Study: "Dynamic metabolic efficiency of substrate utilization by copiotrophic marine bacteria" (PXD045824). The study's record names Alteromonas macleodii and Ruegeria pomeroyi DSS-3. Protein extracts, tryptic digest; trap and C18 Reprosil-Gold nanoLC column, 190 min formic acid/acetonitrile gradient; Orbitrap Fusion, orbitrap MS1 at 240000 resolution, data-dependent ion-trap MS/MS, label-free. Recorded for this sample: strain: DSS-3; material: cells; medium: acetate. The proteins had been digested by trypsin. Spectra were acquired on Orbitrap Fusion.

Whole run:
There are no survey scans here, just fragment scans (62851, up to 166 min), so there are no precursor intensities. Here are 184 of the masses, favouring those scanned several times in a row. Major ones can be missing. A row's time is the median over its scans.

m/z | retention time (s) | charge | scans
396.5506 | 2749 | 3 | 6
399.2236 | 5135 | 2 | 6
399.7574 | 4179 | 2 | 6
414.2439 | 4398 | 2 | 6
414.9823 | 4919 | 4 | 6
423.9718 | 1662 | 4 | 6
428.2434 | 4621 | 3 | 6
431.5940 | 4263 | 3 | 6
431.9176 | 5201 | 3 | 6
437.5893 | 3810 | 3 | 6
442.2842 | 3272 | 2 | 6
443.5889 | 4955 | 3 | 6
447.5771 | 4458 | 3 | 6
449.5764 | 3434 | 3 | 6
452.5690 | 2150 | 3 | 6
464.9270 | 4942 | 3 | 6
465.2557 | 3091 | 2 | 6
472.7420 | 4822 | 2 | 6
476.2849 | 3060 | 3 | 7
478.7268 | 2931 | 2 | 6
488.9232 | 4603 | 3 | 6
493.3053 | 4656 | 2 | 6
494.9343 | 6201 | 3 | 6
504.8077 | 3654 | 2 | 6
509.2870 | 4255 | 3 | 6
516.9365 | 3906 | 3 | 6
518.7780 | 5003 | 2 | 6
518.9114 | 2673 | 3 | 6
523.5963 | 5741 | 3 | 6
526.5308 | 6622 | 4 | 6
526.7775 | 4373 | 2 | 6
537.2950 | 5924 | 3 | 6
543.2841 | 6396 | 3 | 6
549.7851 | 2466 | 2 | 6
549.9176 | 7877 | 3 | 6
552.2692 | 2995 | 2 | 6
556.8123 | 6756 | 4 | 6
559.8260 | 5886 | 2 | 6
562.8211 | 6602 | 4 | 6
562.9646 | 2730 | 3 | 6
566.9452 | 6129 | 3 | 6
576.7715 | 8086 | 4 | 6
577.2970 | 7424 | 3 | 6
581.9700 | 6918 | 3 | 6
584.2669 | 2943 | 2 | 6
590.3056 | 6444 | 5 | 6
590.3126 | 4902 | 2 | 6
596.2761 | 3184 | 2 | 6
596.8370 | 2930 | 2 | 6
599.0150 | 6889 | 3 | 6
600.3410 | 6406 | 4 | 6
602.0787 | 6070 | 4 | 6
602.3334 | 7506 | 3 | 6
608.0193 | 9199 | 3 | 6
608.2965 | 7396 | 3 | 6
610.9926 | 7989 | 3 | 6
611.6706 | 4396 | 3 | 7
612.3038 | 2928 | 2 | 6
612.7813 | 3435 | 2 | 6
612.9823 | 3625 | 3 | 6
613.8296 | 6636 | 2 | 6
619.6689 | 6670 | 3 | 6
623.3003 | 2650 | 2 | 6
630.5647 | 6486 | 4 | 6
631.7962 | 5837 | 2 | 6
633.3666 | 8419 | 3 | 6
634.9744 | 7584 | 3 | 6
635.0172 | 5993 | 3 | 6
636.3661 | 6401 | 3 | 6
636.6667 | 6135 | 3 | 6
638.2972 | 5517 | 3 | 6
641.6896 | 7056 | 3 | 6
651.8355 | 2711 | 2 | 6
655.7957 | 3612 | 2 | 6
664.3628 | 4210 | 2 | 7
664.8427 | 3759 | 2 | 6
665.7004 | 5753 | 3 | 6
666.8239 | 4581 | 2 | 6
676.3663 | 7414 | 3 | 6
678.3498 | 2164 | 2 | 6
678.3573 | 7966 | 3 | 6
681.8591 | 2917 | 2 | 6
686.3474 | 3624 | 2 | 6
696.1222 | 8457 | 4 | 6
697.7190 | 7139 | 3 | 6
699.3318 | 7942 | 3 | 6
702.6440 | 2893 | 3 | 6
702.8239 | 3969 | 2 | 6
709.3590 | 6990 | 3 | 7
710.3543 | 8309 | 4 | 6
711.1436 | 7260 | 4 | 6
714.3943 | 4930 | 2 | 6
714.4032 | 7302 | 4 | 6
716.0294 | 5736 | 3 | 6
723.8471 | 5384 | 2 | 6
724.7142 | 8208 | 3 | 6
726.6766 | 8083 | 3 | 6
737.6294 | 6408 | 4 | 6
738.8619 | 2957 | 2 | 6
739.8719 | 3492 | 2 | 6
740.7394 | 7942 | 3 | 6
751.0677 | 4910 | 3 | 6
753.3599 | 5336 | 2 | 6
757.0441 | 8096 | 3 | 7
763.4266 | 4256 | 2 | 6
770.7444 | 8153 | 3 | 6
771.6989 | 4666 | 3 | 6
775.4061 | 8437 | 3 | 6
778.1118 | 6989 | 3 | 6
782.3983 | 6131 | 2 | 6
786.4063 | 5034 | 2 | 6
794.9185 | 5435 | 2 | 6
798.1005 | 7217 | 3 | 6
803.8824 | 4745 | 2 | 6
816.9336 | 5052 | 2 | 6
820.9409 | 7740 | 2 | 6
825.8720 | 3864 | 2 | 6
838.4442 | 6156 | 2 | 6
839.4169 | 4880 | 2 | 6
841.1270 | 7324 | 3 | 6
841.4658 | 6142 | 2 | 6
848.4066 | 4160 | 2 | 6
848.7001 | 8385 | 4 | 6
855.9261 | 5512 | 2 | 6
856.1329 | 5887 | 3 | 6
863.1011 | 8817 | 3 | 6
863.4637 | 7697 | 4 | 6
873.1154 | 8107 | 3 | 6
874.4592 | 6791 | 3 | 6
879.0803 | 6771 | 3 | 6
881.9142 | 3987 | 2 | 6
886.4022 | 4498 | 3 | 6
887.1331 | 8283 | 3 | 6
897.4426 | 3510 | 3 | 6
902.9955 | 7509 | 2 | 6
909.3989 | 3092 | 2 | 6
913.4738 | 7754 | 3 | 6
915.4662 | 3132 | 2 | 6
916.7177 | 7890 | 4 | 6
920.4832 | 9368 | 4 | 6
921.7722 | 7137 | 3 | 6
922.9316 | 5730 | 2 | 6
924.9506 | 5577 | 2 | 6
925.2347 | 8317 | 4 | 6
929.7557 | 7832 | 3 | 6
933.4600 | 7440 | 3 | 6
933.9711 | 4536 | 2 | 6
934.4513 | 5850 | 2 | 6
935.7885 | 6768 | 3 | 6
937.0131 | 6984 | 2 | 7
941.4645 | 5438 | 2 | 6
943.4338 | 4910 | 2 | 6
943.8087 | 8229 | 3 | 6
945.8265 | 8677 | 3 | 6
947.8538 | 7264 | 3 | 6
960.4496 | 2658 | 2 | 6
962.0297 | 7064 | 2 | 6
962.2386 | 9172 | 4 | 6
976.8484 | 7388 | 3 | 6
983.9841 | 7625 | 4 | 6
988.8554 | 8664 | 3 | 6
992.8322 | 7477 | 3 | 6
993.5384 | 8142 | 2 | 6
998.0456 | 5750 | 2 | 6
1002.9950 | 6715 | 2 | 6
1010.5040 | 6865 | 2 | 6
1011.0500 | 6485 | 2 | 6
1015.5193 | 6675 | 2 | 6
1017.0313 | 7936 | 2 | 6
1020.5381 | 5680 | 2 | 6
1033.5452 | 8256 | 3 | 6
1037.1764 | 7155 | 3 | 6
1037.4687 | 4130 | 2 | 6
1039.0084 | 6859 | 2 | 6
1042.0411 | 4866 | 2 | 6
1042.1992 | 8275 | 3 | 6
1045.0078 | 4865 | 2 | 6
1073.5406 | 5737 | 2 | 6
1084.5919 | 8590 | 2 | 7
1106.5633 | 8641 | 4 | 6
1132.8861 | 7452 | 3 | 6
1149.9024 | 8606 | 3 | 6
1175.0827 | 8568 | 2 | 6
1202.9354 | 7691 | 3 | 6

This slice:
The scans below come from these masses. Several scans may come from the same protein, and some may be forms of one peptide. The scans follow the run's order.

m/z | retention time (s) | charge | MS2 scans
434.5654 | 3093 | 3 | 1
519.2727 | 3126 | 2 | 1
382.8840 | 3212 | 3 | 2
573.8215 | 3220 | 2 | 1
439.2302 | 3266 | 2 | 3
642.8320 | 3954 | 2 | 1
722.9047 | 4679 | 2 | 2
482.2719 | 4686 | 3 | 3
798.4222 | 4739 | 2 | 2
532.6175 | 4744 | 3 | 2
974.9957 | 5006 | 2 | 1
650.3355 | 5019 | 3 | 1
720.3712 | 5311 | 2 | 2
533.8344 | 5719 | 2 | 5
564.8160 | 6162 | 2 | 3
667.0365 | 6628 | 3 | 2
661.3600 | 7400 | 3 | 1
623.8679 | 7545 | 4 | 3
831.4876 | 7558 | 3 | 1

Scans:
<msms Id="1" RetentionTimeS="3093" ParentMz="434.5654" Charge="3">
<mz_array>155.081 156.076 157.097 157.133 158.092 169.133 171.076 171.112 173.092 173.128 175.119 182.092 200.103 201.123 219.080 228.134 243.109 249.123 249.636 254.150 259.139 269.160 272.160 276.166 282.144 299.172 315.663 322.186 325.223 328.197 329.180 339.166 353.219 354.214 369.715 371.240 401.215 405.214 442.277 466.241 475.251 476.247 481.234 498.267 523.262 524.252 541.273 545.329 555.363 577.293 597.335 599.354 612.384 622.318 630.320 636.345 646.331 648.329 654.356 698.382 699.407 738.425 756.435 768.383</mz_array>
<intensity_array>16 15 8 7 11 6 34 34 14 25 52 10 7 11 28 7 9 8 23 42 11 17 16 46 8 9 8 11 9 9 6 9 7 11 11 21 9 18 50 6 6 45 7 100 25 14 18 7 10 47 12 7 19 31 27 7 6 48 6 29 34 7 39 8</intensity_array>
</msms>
Peak labels:
ion	m/z
y1	175.119
y2	276.166
y4	476.247
y5	577.293
y6	648.329
b2	200.103
b3	299.172
b7	541.273
b8	654.356
y1-NH3	158.092
y2-NH3	259.139
y6-H2O	630.320
y6-H2O++	315.663
b2-H2O	182.092
b3-NH3	282.144
b4-NH3	339.166
b6-H2O	466.241
b7-H2O	523.262
b7-NH3	524.252
b8-H2O	636.345
internal-AVG	228.134
internal-GAGG	243.109
Suggested sequence: QAVGAGGIATAETR
Probability: 0.99
Alternative assignments: none
Likely also present: LGSGIAPVR, charge 2, m/z 435.26; its peaks: b2 171.112, y3 371.240, y4 442.277, y5 555.363, y6 612.384, y8 756.435

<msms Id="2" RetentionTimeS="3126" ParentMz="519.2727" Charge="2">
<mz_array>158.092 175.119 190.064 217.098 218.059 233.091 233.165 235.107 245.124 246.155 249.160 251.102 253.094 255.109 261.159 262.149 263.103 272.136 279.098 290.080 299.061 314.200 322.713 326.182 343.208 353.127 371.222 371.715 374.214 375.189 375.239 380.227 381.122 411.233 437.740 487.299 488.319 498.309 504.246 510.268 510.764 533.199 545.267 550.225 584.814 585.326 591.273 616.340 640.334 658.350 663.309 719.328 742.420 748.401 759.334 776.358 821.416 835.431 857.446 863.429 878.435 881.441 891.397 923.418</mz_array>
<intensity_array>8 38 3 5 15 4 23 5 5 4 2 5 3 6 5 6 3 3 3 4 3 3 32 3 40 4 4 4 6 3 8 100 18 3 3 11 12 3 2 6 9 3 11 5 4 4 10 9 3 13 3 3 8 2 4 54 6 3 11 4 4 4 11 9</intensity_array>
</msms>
Peak labels:
ion	m/z
y1	175.119
y2	262.149
y3	375.239
y4	488.319
y5++	322.713
y6++	380.227
y7++	437.740
b2	279.098
b4	550.225
b5	663.309
b7	863.429
y1-NH3	158.092
y2-NH3	245.124
y5-NH3++	314.200
y6-NH3	742.420
y6-H2O++	371.222
y6-NH3++	371.715
y7-NH3	857.446
b4-NH3	533.199
a2	251.102
a7	835.431
precursor-H2O++	510.268
precursor-NH3++	510.764
internal-DR	272.136
Suggested sequence: YDDRILSR
Probability: 0.99
Alternative assignments: none
Likely also present: C[+57.0215]GYLSDPAR, charge 2, m/z 519.74; its peaks: b2 218.059, y2 246.155, y3 343.208, b3 381.122, y5 545.267, y6 658.350, y7 821.416, y8 878.435

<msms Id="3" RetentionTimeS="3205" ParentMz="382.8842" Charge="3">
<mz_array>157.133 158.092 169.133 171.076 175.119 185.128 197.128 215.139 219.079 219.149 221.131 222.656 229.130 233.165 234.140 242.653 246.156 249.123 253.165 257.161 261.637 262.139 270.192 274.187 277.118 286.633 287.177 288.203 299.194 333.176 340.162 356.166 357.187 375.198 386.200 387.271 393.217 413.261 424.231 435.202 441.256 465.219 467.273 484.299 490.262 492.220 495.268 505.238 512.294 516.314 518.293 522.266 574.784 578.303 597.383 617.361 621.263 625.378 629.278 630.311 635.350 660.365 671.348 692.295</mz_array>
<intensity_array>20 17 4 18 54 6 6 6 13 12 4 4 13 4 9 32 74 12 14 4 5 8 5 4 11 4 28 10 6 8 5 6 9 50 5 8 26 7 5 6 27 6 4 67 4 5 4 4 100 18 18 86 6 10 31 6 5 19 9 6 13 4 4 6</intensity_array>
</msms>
Peak labels:
ion	m/z
y1	175.119
y2	246.156
y3	375.198
y4	522.266
y4++	261.637
y5	635.350
b2	270.192
b4	441.256
b4++	221.131
b5	512.294
b6	625.378
y1-NH3	158.092
y2-NH3	229.130
y3-H2O	357.187
y4-NH3	505.238
b2-NH3	253.165
b4-NH3	424.231
b5-NH3	495.268
a4	413.261
a5	484.299
a6	597.383
internal-AI-CO	157.133
internal-AI	185.128
internal-FE-CO	249.123
internal-FE	277.118
Suggested sequence: IRNGAIFEAR
Probability: 0.99
Alternative assignments: none

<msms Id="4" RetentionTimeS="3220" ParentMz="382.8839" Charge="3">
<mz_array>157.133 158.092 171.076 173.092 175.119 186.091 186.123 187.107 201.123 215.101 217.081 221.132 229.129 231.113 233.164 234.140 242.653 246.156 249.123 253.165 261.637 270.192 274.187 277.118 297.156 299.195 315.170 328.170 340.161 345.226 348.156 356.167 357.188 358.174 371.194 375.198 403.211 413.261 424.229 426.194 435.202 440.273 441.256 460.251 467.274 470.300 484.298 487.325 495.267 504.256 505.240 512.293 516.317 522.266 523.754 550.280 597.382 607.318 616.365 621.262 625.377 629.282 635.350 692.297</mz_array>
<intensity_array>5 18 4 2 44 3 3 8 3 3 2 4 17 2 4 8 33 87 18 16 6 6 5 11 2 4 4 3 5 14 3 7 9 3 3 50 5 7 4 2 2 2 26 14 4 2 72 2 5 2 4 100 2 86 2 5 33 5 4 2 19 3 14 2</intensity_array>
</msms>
Same precursor as scan 3 and at about the same time. Recurring here: that scan's b5, b6, y1, y2, y3, y4, y4++ and y5.
Peak labels:
ion	m/z
y1	175.119
y2	246.156
y3	375.198
y4	522.266
y4++	261.637
y5	635.350
b2	270.192
b4	441.256
b4++	221.132
b5	512.293
b6	625.377
y1-NH3	158.092
y2-NH3	229.129
y3-H2O	357.188
y3-NH3	358.174
y4-H2O	504.256
y4-NH3	505.240
b2-NH3	253.165
b4-NH3	424.229
b5-NH3	495.267
a4	413.261
a5	484.298
a6	597.382
internal-FE-CO	249.123
internal-FE	277.118
internal-RNG	328.170
internal-FEA	348.156
Suggested sequence: IRNGAIFEAR
Probability: 0.99
Alternative assignments: none

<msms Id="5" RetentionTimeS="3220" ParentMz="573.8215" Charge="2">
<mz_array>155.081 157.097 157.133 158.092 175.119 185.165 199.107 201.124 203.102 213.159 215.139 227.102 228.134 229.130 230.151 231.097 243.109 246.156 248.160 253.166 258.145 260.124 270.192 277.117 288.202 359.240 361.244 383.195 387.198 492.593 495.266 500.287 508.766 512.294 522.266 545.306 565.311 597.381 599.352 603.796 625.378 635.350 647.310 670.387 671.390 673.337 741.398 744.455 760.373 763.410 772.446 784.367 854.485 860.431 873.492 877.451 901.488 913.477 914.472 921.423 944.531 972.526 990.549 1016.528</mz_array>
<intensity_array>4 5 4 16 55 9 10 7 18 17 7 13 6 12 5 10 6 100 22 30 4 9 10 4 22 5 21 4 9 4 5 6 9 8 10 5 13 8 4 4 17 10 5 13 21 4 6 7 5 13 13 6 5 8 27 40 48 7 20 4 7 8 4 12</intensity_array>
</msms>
Same neutral mass as scan 4, in a different charge state and at about the same time. Recurring here: scan 4's b2, b5, b6, y1, y2, y4 and y5.
Peak labels:
ion	m/z
y1	175.119
y2	246.156
y4	522.266
y5	635.350
y7	763.410
y8	877.451
b2	270.192
b5	512.294
b6	625.378
b7	772.446
b8	901.488
b9	972.526
y1-NH3	158.092
y2-NH3	229.130
y8-NH3	860.431
y9-NH3	1016.528
y9-NH3++	508.766
b2-NH3	253.166
b5-NH3	495.266
a6	597.381
a7	744.455
a8	873.492
a9	944.531
precursor-NH3++	565.311
internal-NGA	243.109
internal-FE	277.117
Suggested sequence: IRNGAIFEAR
Probability: 0.99
Alternative assignments: none

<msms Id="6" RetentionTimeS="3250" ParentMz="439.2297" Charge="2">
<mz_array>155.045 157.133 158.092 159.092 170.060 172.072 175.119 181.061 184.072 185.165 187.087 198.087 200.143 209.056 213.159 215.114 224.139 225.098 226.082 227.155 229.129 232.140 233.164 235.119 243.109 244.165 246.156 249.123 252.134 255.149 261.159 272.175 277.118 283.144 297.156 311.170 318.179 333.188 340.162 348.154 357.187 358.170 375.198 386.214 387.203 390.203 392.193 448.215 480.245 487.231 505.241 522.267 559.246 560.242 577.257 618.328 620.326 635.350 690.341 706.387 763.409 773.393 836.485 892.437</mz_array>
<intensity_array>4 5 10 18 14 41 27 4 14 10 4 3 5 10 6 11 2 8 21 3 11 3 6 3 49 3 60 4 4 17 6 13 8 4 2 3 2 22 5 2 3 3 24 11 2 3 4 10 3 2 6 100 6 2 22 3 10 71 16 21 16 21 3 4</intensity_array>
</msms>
Against scan 5, this peptide measures about 269.18 Da lighter. Shared peaks include scan 5's y1, y2, y4, y5 and y7. Shifted by that mass: scan 5's b5 to 243.109 (b3 here).
Peak labels:
ion	m/z
y1	175.119
y2	246.156
y3	375.198
y4	522.267
y5	635.350
y5++	318.179
y6	706.387
y7	763.409
b2	172.072
b3	243.109
y1-NH3	158.092
y2-NH3	229.129
y3-H2O	357.187
y3-NH3	358.170
y4-NH3	505.241
y5-NH3	618.328
b2-NH3	155.045
b3-H2O	225.098
b3-NH3	226.082
a3	215.114
internal-IF-CO	233.164
internal-FE-CO	249.123
internal-IF	261.159
internal-FE	277.118
internal-FEA	348.154
internal-IFE	390.203
Suggested sequence: NGAIFEAR
Probability: 0.99
Alternative assignments: none

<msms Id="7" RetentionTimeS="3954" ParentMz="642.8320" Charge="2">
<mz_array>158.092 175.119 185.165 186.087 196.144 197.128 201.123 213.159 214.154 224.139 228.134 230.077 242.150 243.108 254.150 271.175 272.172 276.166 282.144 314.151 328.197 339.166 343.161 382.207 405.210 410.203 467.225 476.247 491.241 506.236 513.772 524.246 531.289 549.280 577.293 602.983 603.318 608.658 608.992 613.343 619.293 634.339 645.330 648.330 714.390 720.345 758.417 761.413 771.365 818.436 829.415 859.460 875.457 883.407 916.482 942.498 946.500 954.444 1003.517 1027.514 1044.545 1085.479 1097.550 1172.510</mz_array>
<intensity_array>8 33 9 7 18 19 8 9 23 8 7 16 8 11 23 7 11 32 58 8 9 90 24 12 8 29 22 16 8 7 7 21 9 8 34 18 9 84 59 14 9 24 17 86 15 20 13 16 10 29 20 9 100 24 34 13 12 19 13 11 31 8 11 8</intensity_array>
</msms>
Against scan 1, this peptide measures about 17.02 Da lighter. Shared peaks include scan 1's y1, y2, y4, y5 and y6. Shifted by that mass: scan 1's b3 to 282.144, b7 to 524.246.
Peak labels:
ion	m/z
y1	175.119
y2	276.166
y3	405.210
y4	476.247
y5	577.293
y6	648.330
y7	761.413
y8	818.436
y9	875.457
y10	946.500
y11	1003.517
b3	282.144
b4	339.166
b5	410.203
b6	467.225
b7	524.246
y1-NH3	158.092
b7-H2O	506.236
a3	254.150
a5	382.207
internal-GAG	186.087
internal-AVG	228.134
internal-GAGG	243.108
Suggested sequence: [-17.0265]-QAVGAGGIATAETR
Probability: 0.99
Alternative assignments: none
Likely also present: QIQGTLNGLGER, charge 2, m/z 643.35; its peaks: b2 242.150, y5 531.289, y6 645.330, y7 758.417, y8 859.460, y9 916.482, y10 1044.545

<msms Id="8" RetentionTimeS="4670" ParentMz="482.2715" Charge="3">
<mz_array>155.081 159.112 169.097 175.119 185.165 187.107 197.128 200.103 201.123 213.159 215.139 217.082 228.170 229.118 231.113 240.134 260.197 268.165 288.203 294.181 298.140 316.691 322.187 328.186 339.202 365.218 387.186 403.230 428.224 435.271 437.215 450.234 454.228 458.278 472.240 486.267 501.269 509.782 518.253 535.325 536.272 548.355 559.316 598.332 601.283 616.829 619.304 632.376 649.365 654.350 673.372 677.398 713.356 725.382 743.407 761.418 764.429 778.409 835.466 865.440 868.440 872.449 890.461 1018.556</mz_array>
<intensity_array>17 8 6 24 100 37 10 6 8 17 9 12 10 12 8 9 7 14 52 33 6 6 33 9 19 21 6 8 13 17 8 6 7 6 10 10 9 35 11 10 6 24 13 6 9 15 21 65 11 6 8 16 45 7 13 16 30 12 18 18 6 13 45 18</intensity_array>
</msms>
Peak labels:
ion	m/z
y2	294.181
y3	365.218
y5	535.325
y5++	268.165
y6	632.376
y6++	316.691
y7	761.418
y8	890.461
y9	1018.556
y9++	509.782
y10++	559.316
y11++	616.829
y12++	673.372
b2	213.159
b3	328.186
y7-H2O	743.407
y8-H2O	872.449
y9-NH3++	501.269
a2	185.165
internal-PG	155.081
internal-ID-CO	201.123
internal-VK	228.170
internal-ID	229.118
internal-PGLA	339.202
internal-KEE	387.186
internal-DVKE	472.240
internal-PGLAF	486.267
Suggested sequence: VIDVKEEPGLAFK
Probability: 0.99
Alternative assignments: none
Likely also present: GAASEIFLR, charge 2, m/z 482.27; its peaks: y1 175.119, b3 200.103, y2 288.203, y3 435.271, y4 548.355, y5 677.398, y6 764.429, y7 835.466

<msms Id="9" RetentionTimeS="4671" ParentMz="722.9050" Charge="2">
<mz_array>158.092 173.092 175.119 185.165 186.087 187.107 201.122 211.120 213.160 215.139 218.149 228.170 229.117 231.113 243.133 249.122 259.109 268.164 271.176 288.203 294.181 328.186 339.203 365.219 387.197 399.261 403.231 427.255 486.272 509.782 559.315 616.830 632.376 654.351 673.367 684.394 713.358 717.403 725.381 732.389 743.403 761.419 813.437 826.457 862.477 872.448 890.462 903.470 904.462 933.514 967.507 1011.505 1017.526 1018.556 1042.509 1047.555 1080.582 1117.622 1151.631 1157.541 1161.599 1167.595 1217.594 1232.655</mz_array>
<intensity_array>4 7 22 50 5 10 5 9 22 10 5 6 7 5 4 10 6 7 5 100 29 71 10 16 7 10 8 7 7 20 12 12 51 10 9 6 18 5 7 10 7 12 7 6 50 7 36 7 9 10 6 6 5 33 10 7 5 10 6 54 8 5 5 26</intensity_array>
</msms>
The same neutral mass as scan 8, in a different charge state and at about the same time. Recurring here: that scan's y6, y7, y8, y9, y9++, y10++, y11++ and y12++.
Peak labels:
ion	m/z
y2	294.181
y3	365.219
y6	632.376
y7	761.419
y8	890.462
y9	1018.556
y9++	509.782
y10	1117.622
y10++	559.315
y11	1232.655
y11++	616.830
y12++	673.367
b2	213.160
b3	328.186
b4	427.255
b6	684.394
b7	813.437
b9	967.507
b11	1151.631
y7-H2O	743.403
y8-H2O	872.448
a2	185.165
a4	399.261
internal-ID-CO	201.122
internal-VK	228.170
internal-ID	229.117
internal-PGL	268.164
internal-PGLA	339.203
internal-PGLAF	486.272
Suggested sequence: VIDVKEEPGLAFK
Probability: 0.99
Alternative assignments: none

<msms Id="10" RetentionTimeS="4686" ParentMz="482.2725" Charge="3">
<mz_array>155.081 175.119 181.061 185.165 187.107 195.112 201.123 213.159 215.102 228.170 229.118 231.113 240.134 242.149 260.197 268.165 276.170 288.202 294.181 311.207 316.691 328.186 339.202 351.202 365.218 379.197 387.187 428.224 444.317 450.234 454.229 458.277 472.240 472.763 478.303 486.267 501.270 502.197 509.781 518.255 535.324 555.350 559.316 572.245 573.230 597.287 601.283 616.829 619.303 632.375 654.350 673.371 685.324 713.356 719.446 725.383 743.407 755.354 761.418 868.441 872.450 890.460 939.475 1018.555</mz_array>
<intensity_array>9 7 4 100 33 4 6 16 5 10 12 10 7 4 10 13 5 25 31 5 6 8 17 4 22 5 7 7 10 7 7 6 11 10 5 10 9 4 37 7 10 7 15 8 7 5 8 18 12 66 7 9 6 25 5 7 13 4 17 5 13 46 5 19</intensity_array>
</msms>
The same neutral mass as scan 9, in a different charge state and at about the same time. Shared peaks include scan 9's y6, y7, y8, y9, y9++, y10++, y11++ and y12++.
Peak labels:
ion	m/z
y2	294.181
y3	365.218
y4	478.303
y5	535.324
y5++	268.165
y6	632.375
y6++	316.691
y7	761.418
y8	890.460
y9	1018.555
y9++	509.781
y10++	559.316
y11++	616.829
y12++	673.371
b2	213.159
b3	328.186
b5	555.350
y2-H2O	276.170
y7-H2O	743.407
y8-H2O	872.450
y9-NH3++	501.270
a2	185.165
internal-PG	155.081
internal-DV-CO	187.107
internal-ID-CO	201.123
internal-DV	215.102
internal-VK	228.170
internal-ID	229.118
internal-GLA	242.149
internal-PGLA	339.202
internal-KEE	387.187
internal-DVKE	472.240
internal-PGLAF	486.267
Suggested sequence: VIDVKEEPGLAFK
Probability: 0.99
Alternative assignments: none

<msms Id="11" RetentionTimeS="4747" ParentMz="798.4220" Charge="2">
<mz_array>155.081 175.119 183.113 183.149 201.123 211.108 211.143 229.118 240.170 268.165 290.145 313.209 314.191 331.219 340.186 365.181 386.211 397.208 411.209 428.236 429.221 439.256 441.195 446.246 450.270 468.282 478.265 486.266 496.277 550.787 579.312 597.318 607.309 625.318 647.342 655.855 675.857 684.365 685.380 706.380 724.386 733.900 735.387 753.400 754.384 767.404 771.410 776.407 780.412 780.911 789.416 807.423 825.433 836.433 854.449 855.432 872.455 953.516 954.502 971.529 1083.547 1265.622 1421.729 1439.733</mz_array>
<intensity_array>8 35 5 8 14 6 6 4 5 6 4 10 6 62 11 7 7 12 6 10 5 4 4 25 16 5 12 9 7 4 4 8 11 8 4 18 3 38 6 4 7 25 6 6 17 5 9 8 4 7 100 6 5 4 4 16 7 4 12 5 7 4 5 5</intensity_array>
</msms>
Peak labels:
ion	m/z
y1	175.119
y2	331.219
y3	446.246
y6	771.410
y7	872.455
y8	971.529
y8++	486.266
y9++	550.787
y11++	655.855
y12++	684.365
y13++	733.900
b2	229.118
b5	496.277
b6	625.318
b7	724.386
b8	825.433
b12	1265.622
b13	1421.729
y2-H2O	313.209
y2-NH3	314.191
y3-H2O	428.236
y3-NH3	429.221
y6-H2O	753.400
y6-NH3	754.384
y7-H2O	854.449
y7-NH3	855.432
y8-H2O	953.516
y8-NH3	954.502
y9-NH3	1083.547
y11-NH3++	647.342
y12-NH3++	675.857
b2-H2O	211.108
b4-H2O	365.181
b5-H2O	478.265
b6-H2O	607.309
b7-H2O	706.380
b8-H2O	807.423
a2	201.123
a5	468.282
precursor-H2O++	789.416
internal-GP	155.081
internal-PL-CO	183.149
internal-PL	211.143
internal-GPL	268.165
internal-PLE	340.186
internal-GPLE	397.208
internal-PLEV	439.256
internal-PLDD	441.195
Suggested sequence: EVGPLEVTPLDDRR
Probability: 0.99
Alternative assignments: none

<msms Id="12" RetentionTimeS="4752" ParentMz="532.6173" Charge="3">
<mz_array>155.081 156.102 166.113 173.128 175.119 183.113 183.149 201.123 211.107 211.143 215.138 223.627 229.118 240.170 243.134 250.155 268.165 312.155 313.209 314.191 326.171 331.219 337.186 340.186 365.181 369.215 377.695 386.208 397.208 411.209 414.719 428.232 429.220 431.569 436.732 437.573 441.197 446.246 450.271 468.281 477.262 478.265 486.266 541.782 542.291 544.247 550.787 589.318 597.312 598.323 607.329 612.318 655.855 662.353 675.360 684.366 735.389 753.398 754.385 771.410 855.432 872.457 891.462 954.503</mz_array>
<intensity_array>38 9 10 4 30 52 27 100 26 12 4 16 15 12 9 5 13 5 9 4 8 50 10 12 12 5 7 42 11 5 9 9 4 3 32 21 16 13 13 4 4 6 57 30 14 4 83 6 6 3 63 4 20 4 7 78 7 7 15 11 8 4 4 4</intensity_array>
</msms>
The same neutral mass as scan 11, in a different charge state and at about the same time. The peaks in common include scan 11's y2, y3, y6, y7, y8++, y9++, y11++ and y12++.
Peak labels:
ion	m/z
y1	175.119
y2	331.219
y2++	166.113
y3	446.246
y3++	223.627
y6	771.410
y6++	386.208
y7	872.457
y7++	436.732
y8++	486.266
y9++	550.787
y10++	607.329
y11++	655.855
y11+++	437.573
y12++	684.366
b2	229.118
y2-H2O	313.209
y2-NH3	314.191
y3-H2O	428.232
y3-NH3	429.220
y4-NH3	544.247
y6-H2O	753.398
y6-NH3	754.385
y6-NH3++	377.695
y7-NH3	855.432
y8-NH3	954.503
y8-H2O++	477.262
y9-H2O++	541.782
y10-H2O++	598.323
y12-H2O++	675.360
b2-H2O	211.107
b4-H2O	365.181
b5-H2O	478.265
a2	201.123
internal-GP	155.081
internal-PL-CO	183.149
internal-PL	211.143
internal-LE-CO	215.138
internal-LE	243.134
internal-GPL	268.165
internal-PLD	326.171
internal-PLE	340.186
internal-GPLE	397.208
internal-PLDD	441.197
Suggested sequence: EVGPLEVTPLDDRR
Probability: 0.99
Alternative assignments: none

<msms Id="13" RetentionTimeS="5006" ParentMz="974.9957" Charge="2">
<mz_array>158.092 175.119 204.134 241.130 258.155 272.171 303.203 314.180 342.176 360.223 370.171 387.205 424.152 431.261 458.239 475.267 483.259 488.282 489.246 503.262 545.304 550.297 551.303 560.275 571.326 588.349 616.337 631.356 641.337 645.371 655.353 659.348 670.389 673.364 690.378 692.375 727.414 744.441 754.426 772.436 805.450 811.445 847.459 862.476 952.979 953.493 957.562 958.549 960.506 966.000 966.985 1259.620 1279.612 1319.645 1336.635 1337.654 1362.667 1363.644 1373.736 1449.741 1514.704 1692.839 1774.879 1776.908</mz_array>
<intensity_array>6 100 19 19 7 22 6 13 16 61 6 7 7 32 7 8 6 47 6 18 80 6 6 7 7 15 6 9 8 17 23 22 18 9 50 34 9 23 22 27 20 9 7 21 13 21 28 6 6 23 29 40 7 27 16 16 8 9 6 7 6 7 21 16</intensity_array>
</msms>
Peak labels:
ion	m/z
y1	175.119
y6	690.378
y12	1279.612
y13	1336.635
b2	258.155
b6	670.389
b12	1259.620
b17	1774.879
y1-NH3	158.092
b2-NH3	241.130
b3-NH3	370.171
b4-NH3	483.259
precursor-H2O++	966.000
Suggested sequence: TREILGSVSSNDILSSDR
Probability: 0.90
Alternative assignments: none

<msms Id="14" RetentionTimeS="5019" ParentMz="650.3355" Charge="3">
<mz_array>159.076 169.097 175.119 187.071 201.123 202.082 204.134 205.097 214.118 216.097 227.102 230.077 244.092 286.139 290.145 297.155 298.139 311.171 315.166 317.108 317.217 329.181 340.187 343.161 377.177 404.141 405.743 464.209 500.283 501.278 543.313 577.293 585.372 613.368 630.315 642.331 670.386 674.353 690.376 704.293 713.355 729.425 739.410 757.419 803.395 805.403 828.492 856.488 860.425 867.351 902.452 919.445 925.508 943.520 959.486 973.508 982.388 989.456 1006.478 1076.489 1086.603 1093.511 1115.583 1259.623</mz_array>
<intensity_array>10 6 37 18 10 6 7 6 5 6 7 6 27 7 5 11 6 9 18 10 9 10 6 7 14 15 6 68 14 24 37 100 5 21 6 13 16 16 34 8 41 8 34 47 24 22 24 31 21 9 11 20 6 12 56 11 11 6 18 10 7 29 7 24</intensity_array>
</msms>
Same neutral mass as scan 13, in a different charge state and at about the same time. The peaks in common include that scan's b6, b12, y1 and y6.
Peak labels:
ion	m/z
y1	175.119
y2	290.145
y3	377.177
y4	464.209
y5	577.293
y6	690.376
y7	805.403
y8	919.445
y9	1006.478
y10	1093.511
b4	500.283
b5	613.368
b6	670.386
b7	757.419
b8	856.488
b9	943.520
b12	1259.623
b12++	630.315
y9-NH3	989.456
y10-NH3	1076.489
b7-H2O	739.410
b9-H2O	925.508
a5	585.372
a7	729.425
a8	828.492
internal-LS	201.123
internal-SN	202.082
internal-ND	230.077
internal-SND	317.108
internal-SSND	404.141
Suggested sequence: TREILGSVSSNDILSSDR
Probability: 0.99
Alternative assignments: none
Likely also present: GEGVGVEMPELGK, charge 2, m/z 651.32; its peaks: b2 187.071, y2 204.134, b3 244.092, y3 317.217, b4 343.161, y5 543.313, y6 674.353, y7 803.395, y9 959.486

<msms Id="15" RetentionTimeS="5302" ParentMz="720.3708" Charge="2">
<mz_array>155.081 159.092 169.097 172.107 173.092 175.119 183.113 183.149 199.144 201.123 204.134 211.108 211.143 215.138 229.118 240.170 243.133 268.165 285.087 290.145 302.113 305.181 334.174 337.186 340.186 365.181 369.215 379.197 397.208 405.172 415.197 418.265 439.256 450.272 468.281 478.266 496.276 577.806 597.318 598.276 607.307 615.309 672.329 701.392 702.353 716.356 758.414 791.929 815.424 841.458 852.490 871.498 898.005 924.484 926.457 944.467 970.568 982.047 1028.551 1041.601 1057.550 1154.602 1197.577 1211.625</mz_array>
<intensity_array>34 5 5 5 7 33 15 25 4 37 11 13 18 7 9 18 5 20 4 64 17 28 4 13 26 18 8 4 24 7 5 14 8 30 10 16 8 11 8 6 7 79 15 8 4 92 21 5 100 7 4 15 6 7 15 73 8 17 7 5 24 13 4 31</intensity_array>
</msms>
Compared with scan 11, the neutral mass is about 156.10 Da lighter. Shared peaks include scan 11's b2, b5 and y1. Shifted by that mass, divided by the ion's charge: that scan's y3 to 290.145 (y2 here), y6 to 615.309 (y5 here), y7 to 716.356 (y6 here), y8 to 815.424 (y7 here), y11++ to 577.806 (y10++ here).
Peak labels:
ion	m/z
y1	175.119
y2	290.145
y3	405.172
y5	615.309
y6	716.356
y7	815.424
y8	944.467
y9	1057.550
y10	1154.602
y10++	577.806
y11	1211.625
b2	229.118
b5	496.276
y5-NH3	598.276
y8-H2O	926.457
b2-H2O	211.108
b4-H2O	365.181
b5-H2O	478.266
b6-H2O	607.307
a2	201.123
a5	468.281
internal-GP	155.081
internal-PL-CO	183.149
internal-PL	211.143
internal-LE-CO	215.138
internal-LE	243.133
internal-GPL	268.165
internal-PLE	340.186
internal-GPLE	397.208
internal-PLEV	439.256
Suggested sequence: EVGPLEVTPLDDR
Probability: 0.99
Alternative assignments: none

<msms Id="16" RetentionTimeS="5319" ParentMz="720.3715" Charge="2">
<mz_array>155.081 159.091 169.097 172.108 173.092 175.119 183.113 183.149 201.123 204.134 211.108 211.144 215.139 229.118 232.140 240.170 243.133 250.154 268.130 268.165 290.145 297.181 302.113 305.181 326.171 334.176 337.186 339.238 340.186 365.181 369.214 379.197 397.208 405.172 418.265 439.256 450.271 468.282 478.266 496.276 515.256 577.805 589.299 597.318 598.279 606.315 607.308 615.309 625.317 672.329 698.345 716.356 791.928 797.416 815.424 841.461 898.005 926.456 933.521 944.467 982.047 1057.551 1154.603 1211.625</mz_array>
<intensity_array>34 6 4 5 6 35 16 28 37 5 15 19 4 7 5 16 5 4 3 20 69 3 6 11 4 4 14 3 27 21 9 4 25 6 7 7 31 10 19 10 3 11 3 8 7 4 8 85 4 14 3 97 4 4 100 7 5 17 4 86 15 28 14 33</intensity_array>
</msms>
The same precursor as scan 15 and at about the same time. The peaks in common include scan 15's y5, y6, y7, y8, y9, y10, y10++ and y11.
Peak labels:
ion	m/z
y1	175.119
y2	290.145
y3	405.172
y5	615.309
y6	716.356
y7	815.424
y8	944.467
y9	1057.551
y10	1154.603
y10++	577.805
y11	1211.625
y11++	606.315
b2	229.118
b5	496.276
b6	625.317
y5-NH3	598.279
y6-H2O	698.345
y7-H2O	797.416
y8-H2O	926.456
b2-H2O	211.108
b3-H2O	268.130
b4-H2O	365.181
b5-H2O	478.266
b6-H2O	607.308
a2	201.123
a5	468.282
internal-GP	155.081
internal-PL-CO	183.149
internal-PL	211.144
internal-LE-CO	215.139
internal-LE	243.133
internal-GPL	268.165
internal-PLD	326.171
internal-PLE	340.186
internal-GPLE	397.208
internal-PLEV	439.256
Suggested sequence: EVGPLEVTPLDDR
Probability: 0.99
Alternative assignments: none

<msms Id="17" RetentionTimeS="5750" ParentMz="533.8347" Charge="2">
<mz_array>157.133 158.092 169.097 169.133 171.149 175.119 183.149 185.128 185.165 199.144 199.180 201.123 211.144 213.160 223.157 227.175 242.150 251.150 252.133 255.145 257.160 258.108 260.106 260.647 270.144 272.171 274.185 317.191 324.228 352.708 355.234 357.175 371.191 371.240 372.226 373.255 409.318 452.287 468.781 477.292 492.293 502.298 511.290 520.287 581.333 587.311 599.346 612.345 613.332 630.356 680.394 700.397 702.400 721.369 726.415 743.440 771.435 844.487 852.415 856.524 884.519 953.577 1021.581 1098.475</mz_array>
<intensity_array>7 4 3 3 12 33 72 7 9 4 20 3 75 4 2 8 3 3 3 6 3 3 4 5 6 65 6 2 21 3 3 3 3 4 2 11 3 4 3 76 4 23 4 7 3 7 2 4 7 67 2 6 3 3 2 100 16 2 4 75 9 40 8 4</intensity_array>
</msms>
Peak labels:
ion	m/z
y1	175.119
y2	274.185
y3	373.255
y4	502.298
y5	630.356
y6	743.440
y6++	372.226
y7	856.524
y8	953.577
y8++	477.292
b2	211.144
b3	324.228
y1-NH3	158.092
y2-NH3	257.160
y5-H2O	612.345
y5-NH3	613.332
y6-NH3	726.415
y8-NH3++	468.781
a2	183.149
internal-VV-CO	171.149
internal-VV	199.144
internal-LI-CO	199.180
internal-LI	227.175
internal-IQ	242.150
internal-QE	258.108
internal-LIQ	355.234
internal-QEV	357.175
internal-IQE	371.191
internal-PLIQ	452.287
internal-PLIQEV	680.394
Suggested sequence: IPLIQEVVR
Probability: 0.99
Alternative assignments: none

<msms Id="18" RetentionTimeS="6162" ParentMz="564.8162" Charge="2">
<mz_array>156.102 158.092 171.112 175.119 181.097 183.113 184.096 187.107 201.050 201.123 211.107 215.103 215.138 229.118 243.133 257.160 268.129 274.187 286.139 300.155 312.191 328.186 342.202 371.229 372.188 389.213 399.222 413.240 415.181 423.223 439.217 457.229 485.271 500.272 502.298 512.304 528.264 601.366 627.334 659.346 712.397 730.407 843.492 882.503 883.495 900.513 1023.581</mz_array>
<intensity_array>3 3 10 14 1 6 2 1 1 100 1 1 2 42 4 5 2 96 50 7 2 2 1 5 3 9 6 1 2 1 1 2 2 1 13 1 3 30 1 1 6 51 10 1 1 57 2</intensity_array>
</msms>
Peak labels:
ion	m/z
y1	175.119
y2	274.187
y3	389.213
y4	502.298
y5	601.366
y6	730.407
y7	843.492
y8	900.513
b2	229.118
b3	286.139
b4	399.222
b5	528.264
b6	627.334
y1-NH3	158.092
y2-NH3	257.160
y3-NH3	372.188
y4-NH3	485.271
y6-H2O	712.397
y7-H2O++	413.240
y8-H2O	882.503
b2-H2O	211.107
b3-H2O	268.129
a2	201.123
a4	371.229
a5	500.272
internal-LG	171.112
internal-DV-CO	187.107
internal-DV	215.103
internal-LE-CO	215.138
internal-LE	243.133
internal-GLE	300.155
internal-VID	328.186
internal-LEV	342.202
internal-EVID	457.229
Suggested sequence: DLGLEVIDVR
Probability: 0.99
Alternative assignments: none

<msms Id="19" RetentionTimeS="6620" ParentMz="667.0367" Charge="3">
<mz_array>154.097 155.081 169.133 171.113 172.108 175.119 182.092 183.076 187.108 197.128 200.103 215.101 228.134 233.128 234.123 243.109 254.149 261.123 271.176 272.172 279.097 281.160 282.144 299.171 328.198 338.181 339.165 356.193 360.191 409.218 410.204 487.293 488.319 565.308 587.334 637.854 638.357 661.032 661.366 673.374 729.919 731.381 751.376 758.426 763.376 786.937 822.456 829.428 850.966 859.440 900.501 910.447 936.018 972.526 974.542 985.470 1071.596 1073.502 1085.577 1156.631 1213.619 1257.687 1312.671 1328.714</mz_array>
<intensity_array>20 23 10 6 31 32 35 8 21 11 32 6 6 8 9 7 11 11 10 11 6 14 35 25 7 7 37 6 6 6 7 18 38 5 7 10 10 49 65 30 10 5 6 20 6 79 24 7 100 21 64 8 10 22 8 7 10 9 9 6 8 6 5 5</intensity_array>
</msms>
Compared with scan 1, this peptide measures about 697.41 Da heavier. Shared peaks include scan 1's b2, b3 and y1.
Peak labels:
ion	m/z
y1	175.119
y4	488.319
y8++	487.293
y10++	587.334
y11++	637.854
y12++	673.374
y13++	729.919
y14++	758.426
y15++	786.937
y16++	822.456
y17++	850.966
y18++	900.501
y19++	936.018
b2	200.103
b3	299.171
b4	356.193
y10-NH3	1156.631
y11-NH3	1257.687
y12-NH3	1328.714
b2-H2O	182.092
b2-NH3	183.076
b3-H2O	281.160
b3-NH3	282.144
b4-H2O	338.181
b4-NH3	339.165
b5-H2O	409.218
b5-NH3	410.204
a2	172.108
a3	271.176
a4	328.198
precursor-H2O+++	661.032
precursor-NH3+++	661.366
internal-AV	171.113
internal-AVG	228.134
internal-GAGG	243.109
y11++ M+1	638.357
Suggested sequence: QAVGAGGIATAETRLDSILR
Probability: 0.99
Alternative assignments: none

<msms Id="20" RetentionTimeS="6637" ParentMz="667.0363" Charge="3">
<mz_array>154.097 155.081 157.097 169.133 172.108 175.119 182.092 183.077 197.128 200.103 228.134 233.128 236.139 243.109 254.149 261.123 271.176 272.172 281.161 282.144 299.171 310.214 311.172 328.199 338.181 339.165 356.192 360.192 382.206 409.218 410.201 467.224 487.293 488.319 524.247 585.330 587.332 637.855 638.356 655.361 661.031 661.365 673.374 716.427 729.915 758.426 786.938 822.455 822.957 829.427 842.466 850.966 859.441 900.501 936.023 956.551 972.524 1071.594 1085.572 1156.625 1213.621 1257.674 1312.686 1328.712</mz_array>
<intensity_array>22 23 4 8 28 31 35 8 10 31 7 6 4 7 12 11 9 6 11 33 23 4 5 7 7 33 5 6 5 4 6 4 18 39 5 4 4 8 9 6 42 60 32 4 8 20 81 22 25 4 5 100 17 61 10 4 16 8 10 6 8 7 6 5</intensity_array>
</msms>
The same precursor as scan 19 and at about the same time. The peaks in common include that scan's y12++, y13++, y14++, y15++, y16++, y17++, y18++ and y19++.
Peak labels:
ion	m/z
y1	175.119
y4	488.319
y6	716.427
y8++	487.293
y10++	587.332
y11++	637.855
y12++	673.374
y13++	729.915
y14++	758.426
y15++	786.938
y16++	822.455
y17++	850.966
y18++	900.501
y19++	936.023
b2	200.103
b3	299.171
b4	356.192
y5-H2O	585.330
y8-NH3	956.551
y10-NH3	1156.625
y11-NH3	1257.674
y12-NH3	1328.712
b2-H2O	182.092
b2-NH3	183.077
b3-H2O	281.161
b3-NH3	282.144
b4-H2O	338.181
b4-NH3	339.165
b5-H2O	409.218
b5-NH3	410.201
b6-NH3	467.224
b7-NH3	524.247
a2	172.108
a3	271.176
a4	328.199
precursor-H2O+++	661.031
precursor-NH3+++	661.365
internal-VG	157.097
internal-AVG	228.134
internal-GAGG	243.109
y11++ M+1	638.356
y16++ M+1	822.957
Suggested sequence: QAVGAGGIATAETRLDSILR
Probability: 0.99
Alternative assignments: none
Likely also present: YPVLGALWQER, charge 2, m/z 666.36; its peaks: b2 261.123, b3 360.192, y7 859.441, y8 972.524, y9 1071.594

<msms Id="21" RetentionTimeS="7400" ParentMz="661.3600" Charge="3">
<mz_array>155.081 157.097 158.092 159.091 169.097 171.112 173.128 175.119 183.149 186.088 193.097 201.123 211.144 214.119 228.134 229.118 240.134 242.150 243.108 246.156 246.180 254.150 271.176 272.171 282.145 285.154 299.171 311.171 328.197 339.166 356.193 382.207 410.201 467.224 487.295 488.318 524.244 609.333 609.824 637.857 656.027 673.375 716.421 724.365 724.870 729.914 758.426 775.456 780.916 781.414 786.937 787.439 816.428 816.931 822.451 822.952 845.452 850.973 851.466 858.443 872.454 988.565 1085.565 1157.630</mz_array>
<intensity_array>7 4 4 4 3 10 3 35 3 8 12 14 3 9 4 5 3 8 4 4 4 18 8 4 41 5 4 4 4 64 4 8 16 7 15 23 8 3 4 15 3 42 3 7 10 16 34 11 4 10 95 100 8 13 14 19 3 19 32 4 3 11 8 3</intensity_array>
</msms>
Against scan 20, this peptide measures about 17.03 Da lighter. The peaks in common include scan 20's y8++, y11++, y12++, y13++, y14++, y15++, y16++ and y17++. Shifted by that mass: scan 20's b3 to 282.145, b4 to 339.166.
Peak labels:
ion	m/z
y1	175.119
y4	488.318
y6	716.421
y8++	487.295
y11++	637.857
y12++	673.375
y13++	729.914
y14++	758.426
y15++	786.937
y16++	822.451
y17++	850.973
b3	282.145
b4	339.166
b5	410.201
b6	467.224
b7	524.244
y1-NH3	158.092
y2-NH3	271.176
a2	155.081
a3	254.150
a4	311.171
a5	382.207
internal-VG	157.097
internal-AV	171.112
internal-SI-CO	173.128
internal-GAG	186.088
internal-SI	201.123
internal-AVG	228.134
internal-LD	229.118
internal-GIA	242.150
internal-GAGG	243.108
internal-VGAG	285.154
internal-AVGA	299.171
y15++ M+1	787.439
y16++ M+1	822.952
Suggested sequence: [-17.0265]-QAVGAGGIATAETRLDSILR
Probability: 0.99
Alternative assignments: none

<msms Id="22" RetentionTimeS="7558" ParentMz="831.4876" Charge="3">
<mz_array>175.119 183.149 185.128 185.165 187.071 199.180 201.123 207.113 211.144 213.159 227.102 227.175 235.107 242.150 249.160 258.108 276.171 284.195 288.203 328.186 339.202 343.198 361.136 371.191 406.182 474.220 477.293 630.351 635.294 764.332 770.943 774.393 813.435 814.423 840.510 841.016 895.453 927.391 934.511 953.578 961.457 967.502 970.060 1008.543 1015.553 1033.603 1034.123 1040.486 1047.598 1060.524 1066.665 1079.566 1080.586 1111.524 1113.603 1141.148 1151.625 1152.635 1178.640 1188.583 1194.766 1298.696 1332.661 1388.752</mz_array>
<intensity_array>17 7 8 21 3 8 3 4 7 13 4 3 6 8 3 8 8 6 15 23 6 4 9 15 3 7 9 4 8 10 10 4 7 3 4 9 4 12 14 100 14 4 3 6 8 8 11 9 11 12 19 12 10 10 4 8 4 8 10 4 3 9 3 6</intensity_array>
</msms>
Compared with scan 10, the neutral mass is about 1047.65 Da heavier. Shared peaks include scan 10's b2 and b3. Shifted by that mass, divided by the ion's charge: scan 10's y6++ to 840.510 (y15++ here), y9++ to 1033.603 (y18++ here).
Peak labels:
ion	m/z
y1	175.119
y5	630.351
y8	953.578
y8++	477.293
y9	1066.665
y10	1194.766
y15++	840.510
y18++	1033.603
b2	213.159
b3	328.186
b7	813.435
b9	967.502
b10	1080.586
b11	1151.625
b12	1298.696
a2	185.165
internal-IP-CO	183.149
internal-LA	185.128
internal-LI-CO	199.180
internal-IP	211.144
internal-EP	227.102
internal-LI	227.175
internal-IQ	242.150
internal-QE	258.108
internal-FK	276.171
internal-PGLA	339.202
internal-DVK	343.198
internal-IQE	371.191
Suggested sequence: VIDVKEEPGLAFKIPLIQEVVR
Probability: 0.99
Alternative assignments: none

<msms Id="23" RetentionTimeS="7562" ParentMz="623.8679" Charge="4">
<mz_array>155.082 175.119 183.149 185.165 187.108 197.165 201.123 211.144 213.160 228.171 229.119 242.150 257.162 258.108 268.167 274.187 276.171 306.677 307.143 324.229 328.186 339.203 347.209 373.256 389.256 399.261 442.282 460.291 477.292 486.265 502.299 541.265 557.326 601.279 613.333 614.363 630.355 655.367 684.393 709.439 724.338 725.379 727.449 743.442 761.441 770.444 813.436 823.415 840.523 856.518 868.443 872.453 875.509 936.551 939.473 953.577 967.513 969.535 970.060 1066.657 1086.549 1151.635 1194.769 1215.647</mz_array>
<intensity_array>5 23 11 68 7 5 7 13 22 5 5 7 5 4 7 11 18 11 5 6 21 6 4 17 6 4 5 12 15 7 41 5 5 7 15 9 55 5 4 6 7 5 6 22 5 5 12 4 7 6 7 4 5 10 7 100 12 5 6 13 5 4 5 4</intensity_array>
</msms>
The same neutral mass as scan 22, at another charge and at about the same time. Recurring here: scan 22's b7, b9, b11, y1, y5, y8, y8++ and y9.
Peak labels:
ion	m/z
y1	175.119
y2	274.187
y3	373.256
y4	502.299
y5	630.355
y6	743.442
y7	856.518
y8	953.577
y8++	477.292
y9	1066.657
b2	213.160
b3	328.186
b6	684.393
b7	813.436
b9	967.513
b11	1151.635
b14++	770.444
b16++	875.509
y2-NH3	257.162
y5-NH3	613.333
y5-H2O++	306.677
y8-NH3	936.551
b14-H2O++	761.441
a2	185.165
internal-PG	155.082
internal-IP-CO	183.149
internal-ID-CO	201.123
internal-IP	211.144
internal-VK	228.171
internal-ID	229.119
internal-IQ	242.150
internal-QE	258.108
internal-PGL	268.167
internal-FK	276.171
internal-IPL	324.229
internal-PGLA	339.203
internal-AFK	347.209
internal-FKI	389.256
internal-LAFK	460.291
internal-PGLAFK	614.363
Suggested sequence: VIDVKEEPGLAFKIPLIQEVVR
Probability: 0.99
Alternative assignments: none

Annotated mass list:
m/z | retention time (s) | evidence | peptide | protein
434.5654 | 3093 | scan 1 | QAVGAGGIATAETR | hflC
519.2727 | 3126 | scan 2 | YDDRILSR | hflC
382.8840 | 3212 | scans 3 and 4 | IRNGAIFEAR | hflC
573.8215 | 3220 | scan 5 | IRNGAIFEAR | hflC
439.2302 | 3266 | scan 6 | NGAIFEAR | hflC
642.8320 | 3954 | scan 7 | [-17.0265]-QAVGAGGIATAETR | hflC
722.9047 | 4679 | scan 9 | VIDVKEEPGLAFK | hflC
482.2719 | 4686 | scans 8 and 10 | VIDVKEEPGLAFK | hflC
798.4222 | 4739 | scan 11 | EVGPLEVTPLDDRR | hflC
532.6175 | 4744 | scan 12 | EVGPLEVTPLDDRR | hflC
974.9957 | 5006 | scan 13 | TREILGSVSSNDILSSDR | hflC
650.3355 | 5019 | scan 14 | TREILGSVSSNDILSSDR | hflC
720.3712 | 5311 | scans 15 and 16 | EVGPLEVTPLDDR | hflC
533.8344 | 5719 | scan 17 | IPLIQEVVR | hflC
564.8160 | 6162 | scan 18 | DLGLEVIDVR | hflC
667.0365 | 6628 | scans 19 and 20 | QAVGAGGIATAETRLDSILR | hflC
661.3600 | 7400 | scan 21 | [-17.0265]-QAVGAGGIATAETRLDSILR | hflC
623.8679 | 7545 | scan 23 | VIDVKEEPGLAFKIPLIQEVVR | hflC
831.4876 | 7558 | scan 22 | VIDVKEEPGLAFKIPLIQEVVR | hflC

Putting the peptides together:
- Scans 1, 2, 3, 4, 5, 6, 7, 8, 9, 10, 11, 12, 13, 14, 15, 16, 17, 18, 19, 20, 21, 22 and 23: 12 peptides of Protein HflC (hflC, Q5LTT2). These scans cover residues 39-82, 101-120, 123-140 and 147-166 of its 291 residues.